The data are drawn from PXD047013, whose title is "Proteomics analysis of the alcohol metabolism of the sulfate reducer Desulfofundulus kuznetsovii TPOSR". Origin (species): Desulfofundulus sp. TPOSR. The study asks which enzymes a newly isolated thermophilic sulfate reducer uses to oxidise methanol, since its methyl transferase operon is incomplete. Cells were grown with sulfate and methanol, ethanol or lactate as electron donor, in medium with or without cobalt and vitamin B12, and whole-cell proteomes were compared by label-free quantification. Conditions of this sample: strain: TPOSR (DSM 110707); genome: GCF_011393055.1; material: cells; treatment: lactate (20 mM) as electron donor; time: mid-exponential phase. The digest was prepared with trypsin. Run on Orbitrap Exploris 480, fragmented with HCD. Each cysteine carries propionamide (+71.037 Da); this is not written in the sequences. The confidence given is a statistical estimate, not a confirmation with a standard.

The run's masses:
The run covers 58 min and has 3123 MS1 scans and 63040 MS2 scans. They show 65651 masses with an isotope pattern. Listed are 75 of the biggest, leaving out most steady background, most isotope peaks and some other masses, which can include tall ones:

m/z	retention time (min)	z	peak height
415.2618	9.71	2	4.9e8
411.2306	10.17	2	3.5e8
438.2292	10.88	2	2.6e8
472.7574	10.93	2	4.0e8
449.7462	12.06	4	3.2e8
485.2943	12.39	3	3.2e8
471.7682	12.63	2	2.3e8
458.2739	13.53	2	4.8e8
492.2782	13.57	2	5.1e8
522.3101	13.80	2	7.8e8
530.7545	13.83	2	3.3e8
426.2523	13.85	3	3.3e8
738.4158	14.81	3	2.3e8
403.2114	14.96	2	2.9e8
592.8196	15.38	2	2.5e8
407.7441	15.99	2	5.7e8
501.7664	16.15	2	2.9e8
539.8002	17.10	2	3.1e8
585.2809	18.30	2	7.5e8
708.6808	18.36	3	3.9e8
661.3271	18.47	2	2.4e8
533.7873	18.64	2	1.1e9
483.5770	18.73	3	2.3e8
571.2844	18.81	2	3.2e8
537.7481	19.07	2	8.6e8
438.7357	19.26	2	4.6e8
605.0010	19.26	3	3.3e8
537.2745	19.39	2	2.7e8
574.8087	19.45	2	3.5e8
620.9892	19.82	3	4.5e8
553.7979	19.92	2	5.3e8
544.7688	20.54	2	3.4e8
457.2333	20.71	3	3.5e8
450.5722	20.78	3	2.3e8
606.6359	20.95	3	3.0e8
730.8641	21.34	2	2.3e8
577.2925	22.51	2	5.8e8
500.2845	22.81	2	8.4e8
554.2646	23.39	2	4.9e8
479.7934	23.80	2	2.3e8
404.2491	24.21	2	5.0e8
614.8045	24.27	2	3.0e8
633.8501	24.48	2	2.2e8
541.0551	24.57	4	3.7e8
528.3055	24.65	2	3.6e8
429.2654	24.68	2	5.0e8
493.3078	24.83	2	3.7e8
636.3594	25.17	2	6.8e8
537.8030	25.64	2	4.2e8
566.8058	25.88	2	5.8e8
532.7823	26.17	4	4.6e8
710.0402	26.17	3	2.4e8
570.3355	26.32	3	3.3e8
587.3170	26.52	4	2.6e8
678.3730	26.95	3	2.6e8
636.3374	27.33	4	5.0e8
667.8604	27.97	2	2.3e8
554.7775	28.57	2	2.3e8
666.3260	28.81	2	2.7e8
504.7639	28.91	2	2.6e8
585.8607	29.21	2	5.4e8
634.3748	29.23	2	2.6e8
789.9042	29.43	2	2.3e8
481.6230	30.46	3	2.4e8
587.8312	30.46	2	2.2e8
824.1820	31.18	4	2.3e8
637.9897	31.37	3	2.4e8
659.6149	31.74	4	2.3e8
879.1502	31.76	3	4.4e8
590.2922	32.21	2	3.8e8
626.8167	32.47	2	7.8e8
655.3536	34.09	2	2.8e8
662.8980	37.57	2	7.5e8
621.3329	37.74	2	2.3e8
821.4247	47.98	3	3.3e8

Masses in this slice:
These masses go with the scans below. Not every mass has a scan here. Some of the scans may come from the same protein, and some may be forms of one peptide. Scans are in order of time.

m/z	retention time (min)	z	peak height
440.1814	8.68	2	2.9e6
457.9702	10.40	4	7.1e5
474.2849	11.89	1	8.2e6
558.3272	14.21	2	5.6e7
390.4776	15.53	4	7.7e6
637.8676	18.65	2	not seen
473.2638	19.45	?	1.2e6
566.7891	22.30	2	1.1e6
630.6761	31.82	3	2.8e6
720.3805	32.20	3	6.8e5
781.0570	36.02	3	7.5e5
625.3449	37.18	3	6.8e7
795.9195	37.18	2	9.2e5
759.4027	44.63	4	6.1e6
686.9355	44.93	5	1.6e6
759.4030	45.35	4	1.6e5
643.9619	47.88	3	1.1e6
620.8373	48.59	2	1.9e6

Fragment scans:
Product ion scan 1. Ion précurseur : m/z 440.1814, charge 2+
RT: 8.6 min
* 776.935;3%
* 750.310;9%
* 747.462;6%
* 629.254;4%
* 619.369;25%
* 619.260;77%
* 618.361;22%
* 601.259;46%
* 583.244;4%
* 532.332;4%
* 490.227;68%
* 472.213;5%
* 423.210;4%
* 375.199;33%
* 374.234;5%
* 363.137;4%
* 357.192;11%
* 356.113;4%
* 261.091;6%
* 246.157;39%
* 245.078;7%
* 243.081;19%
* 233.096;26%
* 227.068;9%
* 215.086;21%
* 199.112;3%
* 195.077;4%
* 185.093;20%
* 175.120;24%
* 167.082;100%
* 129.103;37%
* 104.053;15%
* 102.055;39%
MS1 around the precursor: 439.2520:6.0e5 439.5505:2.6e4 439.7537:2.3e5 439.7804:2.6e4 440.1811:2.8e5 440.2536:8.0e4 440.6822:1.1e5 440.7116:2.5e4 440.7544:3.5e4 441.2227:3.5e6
Fragment annotation: 175.120 = y1 +R, 246.157 = y2 +A, 375.199 = y3 +E, 490.227 = y4 +D, 750.310 = y6 +ME, 261.091 = b2 +EM, 357.192 = y3-H2O, 472.213 = y4-H2O, 601.259 = y5-H2O, 243.081 = b2-H2O, 102.055 = a1, 233.096 = a2, 227.068 = int ED-H2O, 245.078 = int ED, 104.053 = Imm-M
Ranked matches:
1) EMEDEAR [almost certain, 99%]
Source protein: Carbon monoxide dehydrogenase (SAMN02745219_00985, A0A1M6DNM0, Desulfofundulus thermosubterraneus)

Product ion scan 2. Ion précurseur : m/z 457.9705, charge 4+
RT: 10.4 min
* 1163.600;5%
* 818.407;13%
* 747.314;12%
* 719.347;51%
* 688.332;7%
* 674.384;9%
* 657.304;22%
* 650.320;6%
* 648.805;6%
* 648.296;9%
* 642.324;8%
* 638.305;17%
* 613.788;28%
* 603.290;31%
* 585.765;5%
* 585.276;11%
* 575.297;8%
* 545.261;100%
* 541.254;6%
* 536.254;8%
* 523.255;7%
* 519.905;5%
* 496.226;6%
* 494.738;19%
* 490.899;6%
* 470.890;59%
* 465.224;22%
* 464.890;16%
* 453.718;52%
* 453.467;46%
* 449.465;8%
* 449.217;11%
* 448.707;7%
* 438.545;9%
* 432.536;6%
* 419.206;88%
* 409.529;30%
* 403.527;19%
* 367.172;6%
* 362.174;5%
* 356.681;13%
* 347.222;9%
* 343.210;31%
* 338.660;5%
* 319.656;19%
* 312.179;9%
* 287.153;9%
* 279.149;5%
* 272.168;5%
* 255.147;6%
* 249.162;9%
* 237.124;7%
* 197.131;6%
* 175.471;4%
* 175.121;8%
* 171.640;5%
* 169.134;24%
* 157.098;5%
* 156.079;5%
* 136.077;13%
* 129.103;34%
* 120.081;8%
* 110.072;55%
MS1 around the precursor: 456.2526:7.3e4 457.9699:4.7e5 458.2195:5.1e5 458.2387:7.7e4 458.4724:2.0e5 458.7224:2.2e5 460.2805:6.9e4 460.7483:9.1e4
Fragment annotation: 175.121 = y1 +R, 272.168 = y2 +P, 343.210 = y3 +A, 545.261 = y5 +SD, 642.324 = y6 +P, 613.788 = y10++, 409.529 = y10+++, 657.304 = y11++ +S, 438.545 = y11+++, 470.890 = y12+++ +P, 419.206 = b3 +FRD, 603.290 = b5 +PS, 496.226 = b12+++, 519.905 = b13+++ +A, 255.147 = y2-NH3, 648.296 = y11-H2O++, 287.153 = b2-NH3, 585.276 = b5-H2O, 585.765 = b9-NH3++, 575.297 = a5, 453.467 = parent-H2O++++, 453.718 = parent-NH3++++, 110.072 = Imm-H, 120.081 = Imm-F
Ranked matches:
1) FRDPSH[Oxidation]TCRPSDAPR [less likely, 25%]
2) FRDPSHTCRP[Oxidation]SDAPR [less likely, 10%]
The doubt is over which residue is modified.
Source protein: Carbon monoxide dehydrogenase (SAMN02745219_00985, A0A1M6DNM0, Desulfofundulus thermosubterraneus), if the peptide is right

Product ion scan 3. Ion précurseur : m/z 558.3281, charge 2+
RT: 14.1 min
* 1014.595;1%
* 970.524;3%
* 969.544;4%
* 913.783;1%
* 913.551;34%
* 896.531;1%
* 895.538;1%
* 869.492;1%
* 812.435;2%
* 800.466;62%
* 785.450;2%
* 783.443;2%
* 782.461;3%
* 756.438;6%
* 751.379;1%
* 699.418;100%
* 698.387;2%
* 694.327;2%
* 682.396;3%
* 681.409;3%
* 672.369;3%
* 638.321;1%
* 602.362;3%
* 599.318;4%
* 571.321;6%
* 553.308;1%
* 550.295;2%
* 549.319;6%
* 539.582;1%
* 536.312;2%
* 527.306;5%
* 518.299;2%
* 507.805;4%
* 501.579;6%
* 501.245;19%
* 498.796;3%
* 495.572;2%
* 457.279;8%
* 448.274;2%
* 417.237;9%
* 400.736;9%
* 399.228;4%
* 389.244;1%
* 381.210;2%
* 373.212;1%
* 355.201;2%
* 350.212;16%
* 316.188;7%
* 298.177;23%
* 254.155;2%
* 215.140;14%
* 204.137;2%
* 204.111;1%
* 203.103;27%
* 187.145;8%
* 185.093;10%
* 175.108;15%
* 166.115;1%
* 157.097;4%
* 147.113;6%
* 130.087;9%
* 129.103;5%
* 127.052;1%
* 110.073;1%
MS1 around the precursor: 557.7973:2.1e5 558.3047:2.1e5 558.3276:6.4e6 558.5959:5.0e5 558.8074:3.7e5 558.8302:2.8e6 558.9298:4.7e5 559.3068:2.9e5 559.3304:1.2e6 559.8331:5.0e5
Fragment annotation: 147.113 = y1 +K, 389.244 = y3 +LE, 602.362 = y5 +GR, 699.418 = y6 +P, 350.212 = y6++, 800.466 = y7 +T, 400.736 = y7++, 913.551 = y8 +I, 457.279 = y8++, 1014.595 = y9 +T, 507.805 = y9++, 203.103 = b2 +TT, 316.188 = b3 +I, 417.237 = b4 +T, 969.544 = b9, 129.103 = y1-H2O, 130.087 = y1-NH3, 681.409 = y6-H2O, 682.396 = y6-NH3, 782.461 = y7-H2O, 783.443 = y7-NH3, 895.538 = y8-H2O, 896.531 = y8-NH3, 448.274 = y8-H2O++, 498.796 = y9-H2O++, 185.093 = b2-H2O, 298.177 = b3-H2O, 399.228 = b4-H2O, 355.201 = b7-H2O++, 175.108 = a2, 549.319 = parent-H2O++, 187.145 = int TI-CO, 215.140 = int TI, 553.308 = int PGRLE
Ranked matches:
1) TTITPGRLEK [almost certain, 99%]
Source protein: Carbon monoxide dehydrogenase (SAMN02745219_00985, A0A1M6DNM0, Desulfofundulus thermosubterraneus)

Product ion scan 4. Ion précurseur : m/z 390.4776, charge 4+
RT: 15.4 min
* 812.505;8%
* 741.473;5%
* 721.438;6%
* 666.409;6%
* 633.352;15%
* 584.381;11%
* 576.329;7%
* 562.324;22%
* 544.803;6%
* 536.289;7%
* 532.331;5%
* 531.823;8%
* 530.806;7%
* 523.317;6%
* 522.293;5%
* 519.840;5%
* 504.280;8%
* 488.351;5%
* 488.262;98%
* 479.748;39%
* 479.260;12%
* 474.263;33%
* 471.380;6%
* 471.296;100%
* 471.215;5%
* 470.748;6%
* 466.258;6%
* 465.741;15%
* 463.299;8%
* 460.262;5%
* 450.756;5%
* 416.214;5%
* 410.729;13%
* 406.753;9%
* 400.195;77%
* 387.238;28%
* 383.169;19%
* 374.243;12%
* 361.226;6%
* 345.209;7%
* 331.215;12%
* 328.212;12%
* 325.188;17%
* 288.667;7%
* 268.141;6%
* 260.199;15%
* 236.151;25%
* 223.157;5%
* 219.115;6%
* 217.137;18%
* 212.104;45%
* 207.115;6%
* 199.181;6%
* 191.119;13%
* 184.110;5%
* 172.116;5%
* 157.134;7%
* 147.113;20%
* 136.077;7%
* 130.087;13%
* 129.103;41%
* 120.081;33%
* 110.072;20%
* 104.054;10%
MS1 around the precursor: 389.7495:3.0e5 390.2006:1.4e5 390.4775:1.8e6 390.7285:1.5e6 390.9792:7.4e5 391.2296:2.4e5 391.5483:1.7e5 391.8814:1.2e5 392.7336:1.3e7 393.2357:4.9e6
Fragment annotation: 147.113 = y1 +K, 260.199 = y2 +I, 374.243 = y3 +N, 471.296 = y4 +P, 236.151 = y4++, 584.381 = y5 +I, 721.438 = y6 +H, 361.226 = y6++, 531.823 = y9++ +NKV, 387.238 = y10+++ +P, 400.195 = b3 +QRD, 488.262 = b8++, 544.803 = b9++ +I, 129.103 = y1-H2O, 130.087 = y1-NH3, 523.317 = y9-NH3++, 268.141 = b2-NH3, 383.169 = b3-NH3, 410.729 = b7-H2O++, 479.260 = b8-H2O++, 479.748 = b8-NH3++, 536.289 = b9-NH3++, 184.110 = int PN-CO, 212.104 = int PN, 325.188 = int IPN, 576.329 = int PNKVH, 110.072 = Imm-H
Ranked matches:
1) QRDPNKVHIPNIK [almost certain, 99%]
Source protein: Carbon monoxide dehydrogenase (SAMN02745219_00985, A0A1M6DNM0, Desulfofundulus thermosubterraneus)

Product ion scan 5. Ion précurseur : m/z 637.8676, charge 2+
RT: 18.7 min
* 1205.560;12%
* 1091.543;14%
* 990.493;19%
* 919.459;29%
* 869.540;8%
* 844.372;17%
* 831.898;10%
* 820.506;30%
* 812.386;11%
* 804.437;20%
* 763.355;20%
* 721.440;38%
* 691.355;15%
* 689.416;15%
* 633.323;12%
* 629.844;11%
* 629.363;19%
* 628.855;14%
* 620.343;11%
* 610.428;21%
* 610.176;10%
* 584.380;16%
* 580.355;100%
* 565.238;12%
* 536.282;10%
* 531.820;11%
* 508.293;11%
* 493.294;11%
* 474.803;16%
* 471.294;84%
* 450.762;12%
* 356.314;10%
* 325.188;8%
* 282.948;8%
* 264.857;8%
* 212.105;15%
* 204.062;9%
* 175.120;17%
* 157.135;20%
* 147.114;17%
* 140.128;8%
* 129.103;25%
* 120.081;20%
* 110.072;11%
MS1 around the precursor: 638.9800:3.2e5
Compared with scan 4, this peptide measures about 284.16 Da lighter. Shared peaks include that scan's y1, y4, y5, y6 and y9++.
Fragment annotation: 147.114 = y1 +K, 471.294 = y4 +PNI, 584.380 = y5 +I, 721.440 = y6 +H, 820.506 = y7 +V, 474.803 = y8++ +K, 531.820 = y9++ +N, 580.355 = y10++ +P, 691.355 = b6, 804.437 = b7 +I, 129.103 = y1-H2O, 536.282 = b5-H2O, 628.855 = parent-H2O++, 629.363 = parent-NH3++, 212.105 = int PN, 325.188 = int IPN, 689.416 = int PNKVHI, 110.072 = Imm-H
Ranked matches:
1) DPNKVHIPNIK [almost certain, 99%]
Source protein: Carbon monoxide dehydrogenase (SAMN02745219_00985, A0A1M6DNM0, Desulfofundulus thermosubterraneus)

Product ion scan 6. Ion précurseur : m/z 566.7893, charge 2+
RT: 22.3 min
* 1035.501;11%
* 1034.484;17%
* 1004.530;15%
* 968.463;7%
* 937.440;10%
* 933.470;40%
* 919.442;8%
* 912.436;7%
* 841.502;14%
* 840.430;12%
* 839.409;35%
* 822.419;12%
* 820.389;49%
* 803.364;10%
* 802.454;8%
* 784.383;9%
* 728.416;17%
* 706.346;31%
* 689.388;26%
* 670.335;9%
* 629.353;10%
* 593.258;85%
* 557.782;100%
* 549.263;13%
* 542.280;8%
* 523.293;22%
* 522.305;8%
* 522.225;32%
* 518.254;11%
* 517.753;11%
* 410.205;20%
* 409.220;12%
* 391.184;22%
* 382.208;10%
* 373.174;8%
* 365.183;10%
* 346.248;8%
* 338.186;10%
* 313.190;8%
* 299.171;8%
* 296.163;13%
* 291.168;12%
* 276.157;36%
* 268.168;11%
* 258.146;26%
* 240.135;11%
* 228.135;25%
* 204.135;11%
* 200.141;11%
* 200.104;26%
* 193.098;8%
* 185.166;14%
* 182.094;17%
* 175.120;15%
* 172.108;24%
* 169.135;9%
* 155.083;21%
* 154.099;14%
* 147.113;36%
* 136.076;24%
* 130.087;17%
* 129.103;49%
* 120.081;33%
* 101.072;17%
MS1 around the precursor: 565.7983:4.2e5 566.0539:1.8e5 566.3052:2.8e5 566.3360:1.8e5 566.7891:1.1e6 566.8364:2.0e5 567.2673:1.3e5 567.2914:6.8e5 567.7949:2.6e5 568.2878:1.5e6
Fragment annotation: 147.113 = y1 +K, 276.157 = y2 +E, 391.184 = y3 +D, 522.225 = y4 +M, 593.258 = y5 +A, 706.346 = y6 +I, 820.389 = y7 +N, 933.470 = y8 +L, 200.104 = b2 +QA, 313.190 = b3 +L, 129.103 = y1-H2O, 130.087 = y1-NH3, 258.146 = y2-H2O, 373.174 = y3-H2O, 803.364 = y7-NH3, 182.094 = b2-H2O, 296.163 = b3-NH3, 409.220 = b4-H2O, 410.205 = b4-NH3, 522.305 = b5-H2O, 523.293 = b5-NH3, 839.409 = b8-H2O, 968.463 = b9-H2O, 101.072 = a1, 172.108 = a2, 557.782 = parent-H2O++, 200.141 = int LN-CO, 228.135 = int LN, 299.171 = int ALN
Ranked matches:
1) QALNIAMDEK [almost certain, 99%]
Source protein: Type I phosphodiesterase / nucleotide pyrophosphatase (SAMN02745219_02527, A0A1M6J6Q6, Desulfofundulus thermosubterraneus)

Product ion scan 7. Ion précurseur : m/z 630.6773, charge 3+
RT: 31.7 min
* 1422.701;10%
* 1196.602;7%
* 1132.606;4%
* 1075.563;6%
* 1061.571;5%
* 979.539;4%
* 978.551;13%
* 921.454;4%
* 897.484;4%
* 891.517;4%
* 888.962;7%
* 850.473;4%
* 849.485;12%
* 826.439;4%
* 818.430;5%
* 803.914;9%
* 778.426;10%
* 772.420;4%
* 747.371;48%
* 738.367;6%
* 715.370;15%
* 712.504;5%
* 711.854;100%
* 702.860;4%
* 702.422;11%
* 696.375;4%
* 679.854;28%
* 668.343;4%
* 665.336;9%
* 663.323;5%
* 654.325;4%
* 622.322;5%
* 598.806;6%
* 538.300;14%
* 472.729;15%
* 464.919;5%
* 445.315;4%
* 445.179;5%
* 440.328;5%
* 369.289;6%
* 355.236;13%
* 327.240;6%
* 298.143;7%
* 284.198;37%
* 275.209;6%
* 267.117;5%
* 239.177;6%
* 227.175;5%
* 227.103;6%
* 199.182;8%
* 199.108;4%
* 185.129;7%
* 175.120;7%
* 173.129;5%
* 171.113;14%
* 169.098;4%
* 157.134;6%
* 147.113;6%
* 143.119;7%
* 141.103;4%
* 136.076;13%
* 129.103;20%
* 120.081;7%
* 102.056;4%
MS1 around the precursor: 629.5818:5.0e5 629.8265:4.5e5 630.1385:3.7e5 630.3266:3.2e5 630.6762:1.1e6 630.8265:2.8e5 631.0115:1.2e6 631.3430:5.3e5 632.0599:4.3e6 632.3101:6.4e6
Fragment annotation: 147.113 = y1 +K, 275.209 = y2 +K, 445.315 = y4 +GL, 702.422 = y7 +AGE, 849.485 = y8 +F, 1196.602 = y11 +AM[Oxidation]E, 598.806 = y11++, 663.323 = y12++ +E, 1422.701 = y13 +P, 711.854 = y13++, 747.371 = y14++ +A, 803.914 = y15++ +L, 888.962 = y17++ +GL, 171.113 = b2 +LG, 284.198 = b3 +L, 129.103 = y1-H2O, 1061.571 = y10-CH4SO, 1132.606 = y11-CH4SO, 654.325 = y12-H2O++, 679.854 = y13-CH4SO++, 715.370 = y14-CH4SO++, 738.367 = y14-H2O++, 143.119 = a2, 141.103 = int AP-CO, 157.134 = int LA-CO, 169.098 = int AP, 185.129 = int LA, 199.108 = int PE-CO, 199.182 = int LL-CO, 227.103 = int PE, 227.175 = int LL, 298.143 = int APE, 355.236 = int GLLA, 445.179 = int PEAM[Oxidation], 102.056 = Imm-E, 120.081 = Imm-F
Ranked matches:
1) LGLLAPEAM[Oxidation]EFAGEGLKK [almost certain, 99%]
Source protein: Carbon monoxide dehydrogenase (SAMN02745219_00985, A0A1M6DNM0, Desulfofundulus thermosubterraneus)

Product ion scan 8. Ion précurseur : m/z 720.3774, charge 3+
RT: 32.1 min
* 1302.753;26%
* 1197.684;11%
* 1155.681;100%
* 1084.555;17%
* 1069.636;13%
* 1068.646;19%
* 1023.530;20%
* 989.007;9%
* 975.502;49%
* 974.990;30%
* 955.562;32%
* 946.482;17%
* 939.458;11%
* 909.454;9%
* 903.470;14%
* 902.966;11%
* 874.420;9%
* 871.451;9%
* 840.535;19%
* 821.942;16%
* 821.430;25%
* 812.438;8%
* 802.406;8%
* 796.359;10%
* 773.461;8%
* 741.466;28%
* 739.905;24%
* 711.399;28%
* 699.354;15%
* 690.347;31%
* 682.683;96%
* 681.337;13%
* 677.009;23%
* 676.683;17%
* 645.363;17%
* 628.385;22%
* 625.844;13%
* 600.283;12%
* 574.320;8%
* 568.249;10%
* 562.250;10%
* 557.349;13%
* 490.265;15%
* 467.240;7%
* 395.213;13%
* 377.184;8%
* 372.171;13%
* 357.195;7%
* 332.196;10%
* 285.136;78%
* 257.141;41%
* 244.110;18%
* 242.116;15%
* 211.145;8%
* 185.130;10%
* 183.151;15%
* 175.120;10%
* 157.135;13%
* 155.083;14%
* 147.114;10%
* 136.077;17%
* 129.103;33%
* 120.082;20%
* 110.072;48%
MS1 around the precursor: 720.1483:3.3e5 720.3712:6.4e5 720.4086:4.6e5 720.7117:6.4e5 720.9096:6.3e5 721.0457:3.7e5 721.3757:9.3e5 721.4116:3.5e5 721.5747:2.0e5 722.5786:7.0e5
Fragment annotation: 147.114 = y1 +K, 332.196 = y3 +NA, 574.320 = y5 +IE, 645.363 = y6 +A, 773.461 = y7 +K, 625.844 = y11++, 739.905 = y13++ +LD, 821.430 = y14++ +Y, 902.966 = y15++ +Y, 946.482 = y16++ +S, 974.990 = y17++ +G, 1023.530 = y18++ +P, 682.683 = y18+++, 211.145 = b2 +IP, 681.337 = b6, 909.454 = b8 +LD, 129.103 = y1-H2O, 812.438 = y14-H2O++, 183.151 = a2, 242.116 = int PGS, 377.184 = int FQT, 568.249 = int PGSYY, 120.082 = Imm-F, 136.077 = Imm-Y, 903.470 = y15++ isotope
Ranked matches:
1) IPGSYYLDFQTTKAIENAK [almost certain, 99%]
Source protein: Carbon monoxide dehydrogenase (SAMN02745219_00985, A0A1M6DNM0, Desulfofundulus thermosubterraneus)

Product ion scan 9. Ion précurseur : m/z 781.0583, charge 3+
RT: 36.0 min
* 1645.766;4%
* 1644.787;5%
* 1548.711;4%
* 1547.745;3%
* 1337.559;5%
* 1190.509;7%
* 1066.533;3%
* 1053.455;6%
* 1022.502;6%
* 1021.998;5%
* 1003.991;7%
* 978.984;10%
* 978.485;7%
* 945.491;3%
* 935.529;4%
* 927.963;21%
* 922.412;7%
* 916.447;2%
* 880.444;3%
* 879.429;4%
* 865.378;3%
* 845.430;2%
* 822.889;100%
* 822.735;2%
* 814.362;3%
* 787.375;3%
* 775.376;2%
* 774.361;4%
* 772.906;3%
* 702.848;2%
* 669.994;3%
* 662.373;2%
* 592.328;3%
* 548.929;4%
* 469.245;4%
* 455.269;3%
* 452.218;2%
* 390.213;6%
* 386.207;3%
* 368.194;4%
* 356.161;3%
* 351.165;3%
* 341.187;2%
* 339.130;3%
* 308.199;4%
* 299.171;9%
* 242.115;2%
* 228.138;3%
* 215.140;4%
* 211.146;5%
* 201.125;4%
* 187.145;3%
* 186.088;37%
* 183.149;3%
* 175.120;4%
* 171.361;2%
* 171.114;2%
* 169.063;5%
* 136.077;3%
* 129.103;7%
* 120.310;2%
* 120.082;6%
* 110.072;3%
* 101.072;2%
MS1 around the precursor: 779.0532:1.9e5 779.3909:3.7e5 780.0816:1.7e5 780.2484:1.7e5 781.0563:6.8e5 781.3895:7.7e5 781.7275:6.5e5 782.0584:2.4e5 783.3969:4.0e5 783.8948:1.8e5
Fragment annotation: 175.120 = y1 +R, 390.213 = y3 +NT, 865.378 = y7, 922.412 = y8 +G, 1053.455 = y9 +M, 1190.509 = y10 +H, 1337.559 = y11 +F, 1547.745 = y13 +PI, 774.361 = y13++, 1644.787 = y14 +P, 822.889 = y14++, 879.429 = y15++ +L, 927.963 = y16++ +P, 978.485 = y17++ +T, 1021.998 = y18++ +S, 186.088 = b2 +AN, 299.171 = b3 +L, 386.207 = b4 +S, 814.362 = y14-NH3++, 169.063 = b2-NH3, 368.194 = b4-H2O, 469.245 = b5-H2O, 775.376 = parent-NH3+++, 183.149 = int PL-CO, 201.125 = int LS, 211.146 = int PL, 228.138 = int NL, 308.199 = int PLP, 455.269 = int PPIF, 592.328 = int PPIFH, 110.072 = Imm-H, 120.082 = Imm-F, 978.984 = y17++ isotope, 1022.502 = y18++ isotope
Ranked matches:
1) ANLSTPLPPIFHMGSCVDNTR [almost certain, 99%]
Source protein: Carbon monoxide dehydrogenase (SAMN02745219_00985, A0A1M6DNM0, Desulfofundulus thermosubterraneus)

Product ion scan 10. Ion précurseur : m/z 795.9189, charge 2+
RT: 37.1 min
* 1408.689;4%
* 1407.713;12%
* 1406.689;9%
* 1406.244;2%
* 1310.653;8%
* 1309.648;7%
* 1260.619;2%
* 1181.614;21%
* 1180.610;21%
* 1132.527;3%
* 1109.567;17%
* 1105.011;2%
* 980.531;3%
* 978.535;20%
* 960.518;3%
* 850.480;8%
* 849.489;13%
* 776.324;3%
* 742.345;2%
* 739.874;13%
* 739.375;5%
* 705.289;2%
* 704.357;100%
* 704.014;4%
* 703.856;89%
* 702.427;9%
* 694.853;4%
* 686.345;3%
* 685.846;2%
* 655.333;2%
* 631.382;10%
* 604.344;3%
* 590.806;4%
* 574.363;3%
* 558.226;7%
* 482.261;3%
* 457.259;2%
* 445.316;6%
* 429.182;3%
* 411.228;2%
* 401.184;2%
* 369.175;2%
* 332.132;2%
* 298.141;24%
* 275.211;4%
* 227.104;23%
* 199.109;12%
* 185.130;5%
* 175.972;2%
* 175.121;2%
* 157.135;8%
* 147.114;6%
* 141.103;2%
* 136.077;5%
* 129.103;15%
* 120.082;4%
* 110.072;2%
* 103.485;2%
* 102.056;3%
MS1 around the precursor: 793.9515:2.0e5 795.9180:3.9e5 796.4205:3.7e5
Relative to scan 7, the neutral mass is about 299.19 Da lighter. Shared peaks include scan 7's y1, y2, y4, y7 and y8. Moved by the same mass, divided by the ion's charge: that scan's y17++ to 739.375 (y14++ here).
Fragment annotation: 147.114 = y1 +K, 275.211 = y2 +K, 445.316 = y4 +GL, 574.363 = y5 +E, 631.382 = y6 +G, 702.427 = y7 +A, 849.489 = y8 +F, 978.535 = y9 +E, 1109.567 = y10 +M, 1180.610 = y11 +A, 590.806 = y11++, 1309.648 = y12 +E, 655.333 = y12++, 1406.689 = y13 +P, 703.856 = y13++, 739.375 = y14++ +A, 185.130 = b2 +LA, 411.228 = b4 +PE, 482.261 = b5 +A, 742.345 = b7 +ME, 129.103 = y1-H2O, 960.518 = y9-H2O, 694.853 = y13-H2O++, 157.135 = a2, 199.109 = int PE-CO, 227.104 = int PE, 298.141 = int APE, 332.132 = int EAM, 429.182 = int PEAM, 558.226 = int PEAME, 102.056 = Imm-E, 120.082 = Imm-F, 704.357 = y13++ isotope, 1181.614 = y11 isotope, 1310.653 = y12 isotope
Ranked matches:
1) LAPEAMEFAGEGLKK [almost certain, 99%]
Source protein: Carbon monoxide dehydrogenase (SAMN02745219_00985, A0A1M6DNM0, Desulfofundulus thermosubterraneus)

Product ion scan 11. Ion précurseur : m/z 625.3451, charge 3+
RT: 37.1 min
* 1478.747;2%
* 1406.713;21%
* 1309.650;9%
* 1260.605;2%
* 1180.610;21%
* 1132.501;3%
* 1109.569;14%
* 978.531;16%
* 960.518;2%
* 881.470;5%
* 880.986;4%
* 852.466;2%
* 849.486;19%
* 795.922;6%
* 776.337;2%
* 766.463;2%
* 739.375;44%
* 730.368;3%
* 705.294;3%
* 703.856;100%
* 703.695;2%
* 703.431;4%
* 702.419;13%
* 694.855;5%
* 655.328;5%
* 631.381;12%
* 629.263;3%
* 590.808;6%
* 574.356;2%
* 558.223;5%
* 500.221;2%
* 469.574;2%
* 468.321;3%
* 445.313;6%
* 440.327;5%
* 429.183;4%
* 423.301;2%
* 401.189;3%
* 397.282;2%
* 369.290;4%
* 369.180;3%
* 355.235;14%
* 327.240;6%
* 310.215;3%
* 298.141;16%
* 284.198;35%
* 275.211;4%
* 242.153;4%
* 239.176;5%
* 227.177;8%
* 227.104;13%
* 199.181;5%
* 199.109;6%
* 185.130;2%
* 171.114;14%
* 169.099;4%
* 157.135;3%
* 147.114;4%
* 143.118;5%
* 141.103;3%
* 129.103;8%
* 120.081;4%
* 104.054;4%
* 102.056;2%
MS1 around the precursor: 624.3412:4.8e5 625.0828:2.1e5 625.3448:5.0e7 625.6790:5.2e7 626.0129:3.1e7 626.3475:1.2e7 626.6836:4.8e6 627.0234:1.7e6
Relative to scan 7, the neutral mass is about 16.00 Da lighter. The peaks in common include scan 7's b2, b3, y1, y2, y4, y7 and y8. Shifted by that mass, divided by the ion's charge: that scan's y11 to 1180.610, y11++ to 590.808, y12++ to 655.328, y13 to 1406.713, y13++ to 703.856.
Fragment annotation: 147.114 = y1 +K, 275.211 = y2 +K, 445.313 = y4 +GL, 574.356 = y5 +E, 631.381 = y6 +G, 702.419 = y7 +A, 849.486 = y8 +F, 978.531 = y9 +E, 1109.569 = y10 +M, 1180.610 = y11 +A, 590.808 = y11++, 1309.650 = y12 +E, 655.328 = y12++, 1406.713 = y13 +P, 703.856 = y13++, 739.375 = y14++ +A, 795.922 = y15++ +L, 852.466 = y16++ +L, 171.114 = b2 +LG, 284.198 = b3 +L, 397.282 = b4 +L, 468.321 = b5 +A, 129.103 = y1-H2O, 960.518 = y9-H2O, 694.855 = y13-H2O++, 730.368 = y14-H2O++, 143.118 = a2, 369.290 = a4, 440.327 = a5, 141.103 = int AP-CO, 157.135 = int LA-CO, 169.099 = int AP, 185.130 = int LA, 199.109 = int PE-CO, 199.181 = int LL-CO, 227.104 = int PE, 227.177 = int LL, 298.141 = int APE, 355.235 = int GLLA, 369.180 = int APEA, 429.183 = int PEAM, 558.223 = int PEAME, 705.294 = int PEAMEF, 102.056 = Imm-E, 104.054 = Imm-M, 120.081 = Imm-F
Ranked matches:
1) LGLLAPEAMEFAGEGLKK [almost certain, 99%]
Source protein: Carbon monoxide dehydrogenase (SAMN02745219_00985, A0A1M6DNM0, Desulfofundulus thermosubterraneus)

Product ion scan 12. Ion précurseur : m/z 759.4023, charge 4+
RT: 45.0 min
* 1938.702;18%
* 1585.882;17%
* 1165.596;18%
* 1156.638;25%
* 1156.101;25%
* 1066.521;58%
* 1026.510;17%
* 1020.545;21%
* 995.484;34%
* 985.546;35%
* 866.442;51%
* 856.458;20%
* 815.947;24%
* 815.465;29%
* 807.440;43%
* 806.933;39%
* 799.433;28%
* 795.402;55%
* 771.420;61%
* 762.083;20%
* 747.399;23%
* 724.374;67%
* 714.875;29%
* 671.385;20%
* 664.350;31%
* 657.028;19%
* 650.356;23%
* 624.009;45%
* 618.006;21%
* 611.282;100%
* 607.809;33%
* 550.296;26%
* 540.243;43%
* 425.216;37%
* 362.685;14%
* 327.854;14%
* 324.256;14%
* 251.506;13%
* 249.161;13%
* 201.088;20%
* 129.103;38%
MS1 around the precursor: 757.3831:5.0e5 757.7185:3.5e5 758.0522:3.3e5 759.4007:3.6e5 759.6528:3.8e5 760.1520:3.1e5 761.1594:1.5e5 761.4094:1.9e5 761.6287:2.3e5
Fragment annotation: 425.216 = y3 +YSR, 540.243 = y4 +D, 611.282 = y5 +A, 724.374 = y6 +L, 362.685 = y6++, 795.402 = y7 +A, 866.442 = y8 +A, 995.484 = y9 +E, 1066.521 = y10 +A, 1165.596 = y11 +V, 799.433 = b7, 856.458 = b8 +G, 550.296 = b10++ +KD, 607.809 = b11++ +D, 664.350 = b12++ +I, 714.875 = b13++ +T, 771.420 = b14++ +L, 806.933 = b15++ +A, 624.009 = b17+++ +KE, 657.028 = b18+++ +V, 1020.545 = b19++ +A, 747.399 = b21+++ +EA, 1156.101 = b22++ +A, 201.088 = int AE, 807.440 = b15++ isotope
Ranked matches:
1) RIGIETEGKDDITLAKEVAEAALADYSR [almost certain, 99%]
Source protein: Carbon monoxide dehydrogenase (SAMN02745219_00985, A0A1M6DNM0, Desulfofundulus thermosubterraneus)

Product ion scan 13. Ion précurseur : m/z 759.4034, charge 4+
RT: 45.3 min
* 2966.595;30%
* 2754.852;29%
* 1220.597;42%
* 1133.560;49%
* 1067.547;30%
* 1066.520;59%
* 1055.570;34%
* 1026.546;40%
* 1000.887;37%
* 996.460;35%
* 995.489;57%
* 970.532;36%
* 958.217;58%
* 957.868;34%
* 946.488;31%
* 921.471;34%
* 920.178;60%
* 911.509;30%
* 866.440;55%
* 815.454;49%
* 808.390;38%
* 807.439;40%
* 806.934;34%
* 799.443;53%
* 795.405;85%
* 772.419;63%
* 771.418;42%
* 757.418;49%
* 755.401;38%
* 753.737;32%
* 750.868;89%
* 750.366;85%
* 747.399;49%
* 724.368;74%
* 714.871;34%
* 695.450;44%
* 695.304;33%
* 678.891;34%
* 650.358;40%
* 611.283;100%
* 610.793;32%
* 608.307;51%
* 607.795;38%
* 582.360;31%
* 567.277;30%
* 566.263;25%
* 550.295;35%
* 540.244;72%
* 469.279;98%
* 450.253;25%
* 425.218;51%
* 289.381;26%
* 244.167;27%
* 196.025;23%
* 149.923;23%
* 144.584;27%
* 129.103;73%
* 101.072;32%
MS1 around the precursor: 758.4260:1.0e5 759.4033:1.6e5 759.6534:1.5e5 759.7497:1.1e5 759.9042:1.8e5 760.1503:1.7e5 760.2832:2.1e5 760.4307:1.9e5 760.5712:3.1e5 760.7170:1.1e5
Same precursor as scan 12 and at about the same time. Recurring here: that scan's y3, y4, y5, y6, y7, y8, y9 and y10.
Fragment annotation: 425.218 = y3 +YSR, 540.244 = y4 +D, 611.283 = y5 +A, 724.368 = y6 +L, 795.405 = y7 +A, 866.440 = y8 +A, 995.489 = y9 +E, 1066.520 = y10 +A, 799.443 = b7, 550.295 = b10++ +GKD, 714.871 = b13++ +DIT, 771.418 = b14++ +L, 806.934 = b15++ +A, 747.399 = b21+++, 807.439 = b15++ isotope
Ranked matches:
1) RIGIETEGKDDITLAKEVAEAALADYSR [almost certain, 99%]
Source protein: Carbon monoxide dehydrogenase (SAMN02745219_00985, A0A1M6DNM0, Desulfofundulus thermosubterraneus)

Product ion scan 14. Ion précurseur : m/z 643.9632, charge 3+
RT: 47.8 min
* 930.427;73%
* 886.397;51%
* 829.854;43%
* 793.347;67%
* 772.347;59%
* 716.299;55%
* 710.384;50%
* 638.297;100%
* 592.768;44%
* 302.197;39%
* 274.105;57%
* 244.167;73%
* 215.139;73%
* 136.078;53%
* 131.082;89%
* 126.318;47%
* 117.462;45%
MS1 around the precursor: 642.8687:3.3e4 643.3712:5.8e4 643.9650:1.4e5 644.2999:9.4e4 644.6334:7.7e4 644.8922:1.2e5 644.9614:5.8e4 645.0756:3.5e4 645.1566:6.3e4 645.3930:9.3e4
Fragment annotation: none
Ranked matches: no reliable match

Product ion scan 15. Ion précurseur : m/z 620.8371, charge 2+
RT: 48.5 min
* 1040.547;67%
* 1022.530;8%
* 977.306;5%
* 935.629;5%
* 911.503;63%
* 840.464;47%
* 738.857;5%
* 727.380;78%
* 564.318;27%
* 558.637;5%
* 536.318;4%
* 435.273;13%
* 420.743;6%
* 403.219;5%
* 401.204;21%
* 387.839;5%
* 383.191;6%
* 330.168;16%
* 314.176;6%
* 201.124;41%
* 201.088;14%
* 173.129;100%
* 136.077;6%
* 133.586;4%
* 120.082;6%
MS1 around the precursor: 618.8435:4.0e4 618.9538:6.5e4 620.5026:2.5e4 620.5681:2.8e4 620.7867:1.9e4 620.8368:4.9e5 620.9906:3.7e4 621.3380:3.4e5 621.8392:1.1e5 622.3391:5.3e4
Fragment annotation: 435.273 = y3 +LFR, 564.318 = y4 +E, 727.380 = y5 +Y, 840.464 = y6 +L, 911.503 = y7 +A, 1040.547 = y8 +E, 201.124 = b2 +SL, 330.168 = b3 +E, 401.204 = b4 +A, 1022.530 = y8-H2O, 383.191 = b4-H2O, 173.129 = a2, 201.088 = int EA, 120.082 = Imm-F, 136.077 = Imm-Y
Ranked matches:
1) SLEALYELFR [almost certain, 99%]
Source protein: Carbon monoxide dehydrogenase (SAMN02745219_00985, A0A1M6DNM0, Desulfofundulus thermosubterraneus)

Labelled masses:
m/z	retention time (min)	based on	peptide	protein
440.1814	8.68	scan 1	EMEDEAR	Carbon monoxide dehydrogenase (A0A1M6DNM0)
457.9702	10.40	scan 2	FRDPSH[Oxidation]TCRPSDAPR (only a guess)	Carbon monoxide dehydrogenase (A0A1M6DNM0), if the peptide is right
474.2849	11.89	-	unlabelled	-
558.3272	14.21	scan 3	TTITPGRLEK	Carbon monoxide dehydrogenase (A0A1M6DNM0)
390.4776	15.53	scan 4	QRDPNKVHIPNIK	Carbon monoxide dehydrogenase (A0A1M6DNM0)
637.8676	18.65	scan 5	DPNKVHIPNIK	Carbon monoxide dehydrogenase (A0A1M6DNM0)
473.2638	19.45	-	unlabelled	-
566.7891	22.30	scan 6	QALNIAMDEK	Type I phosphodiesterase / nucleotide pyrophosphatase (A0A1M6J6Q6)
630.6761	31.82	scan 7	LGLLAPEAM[Oxidation]EFAGEGLKK	Carbon monoxide dehydrogenase (A0A1M6DNM0)
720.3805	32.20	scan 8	IPGSYYLDFQTTKAIENAK	Carbon monoxide dehydrogenase (A0A1M6DNM0)
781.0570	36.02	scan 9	ANLSTPLPPIFHMGSCVDNTR	Carbon monoxide dehydrogenase (A0A1M6DNM0)
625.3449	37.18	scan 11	LGLLAPEAMEFAGEGLKK	Carbon monoxide dehydrogenase (A0A1M6DNM0)
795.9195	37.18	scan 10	LAPEAMEFAGEGLKK	Carbon monoxide dehydrogenase (A0A1M6DNM0)
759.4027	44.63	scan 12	RIGIETEGKDDITLAKEVAEAALADYSR	Carbon monoxide dehydrogenase (A0A1M6DNM0)
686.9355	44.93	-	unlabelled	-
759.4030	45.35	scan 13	RIGIETEGKDDITLAKEVAEAALADYSR	Carbon monoxide dehydrogenase (A0A1M6DNM0)
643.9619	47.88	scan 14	unlabelled	-
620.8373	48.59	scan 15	SLEALYELFR	Carbon monoxide dehydrogenase (A0A1M6DNM0)

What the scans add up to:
- Scans 1, 3, 4, 5, 7, 8, 9, 10, 11, 12, 13 and 15: 10 peptides of Carbon monoxide dehydrogenase (SAMN02745219_00985, A0A1M6DNM0, Desulfofundulus thermosubterraneus). These scans cover residues 149-176, 188-197, 297-303, 380-398, 410-422, 430-439, 506-523 and 532-552 of its 671 residues. Scan 2 may belong here too.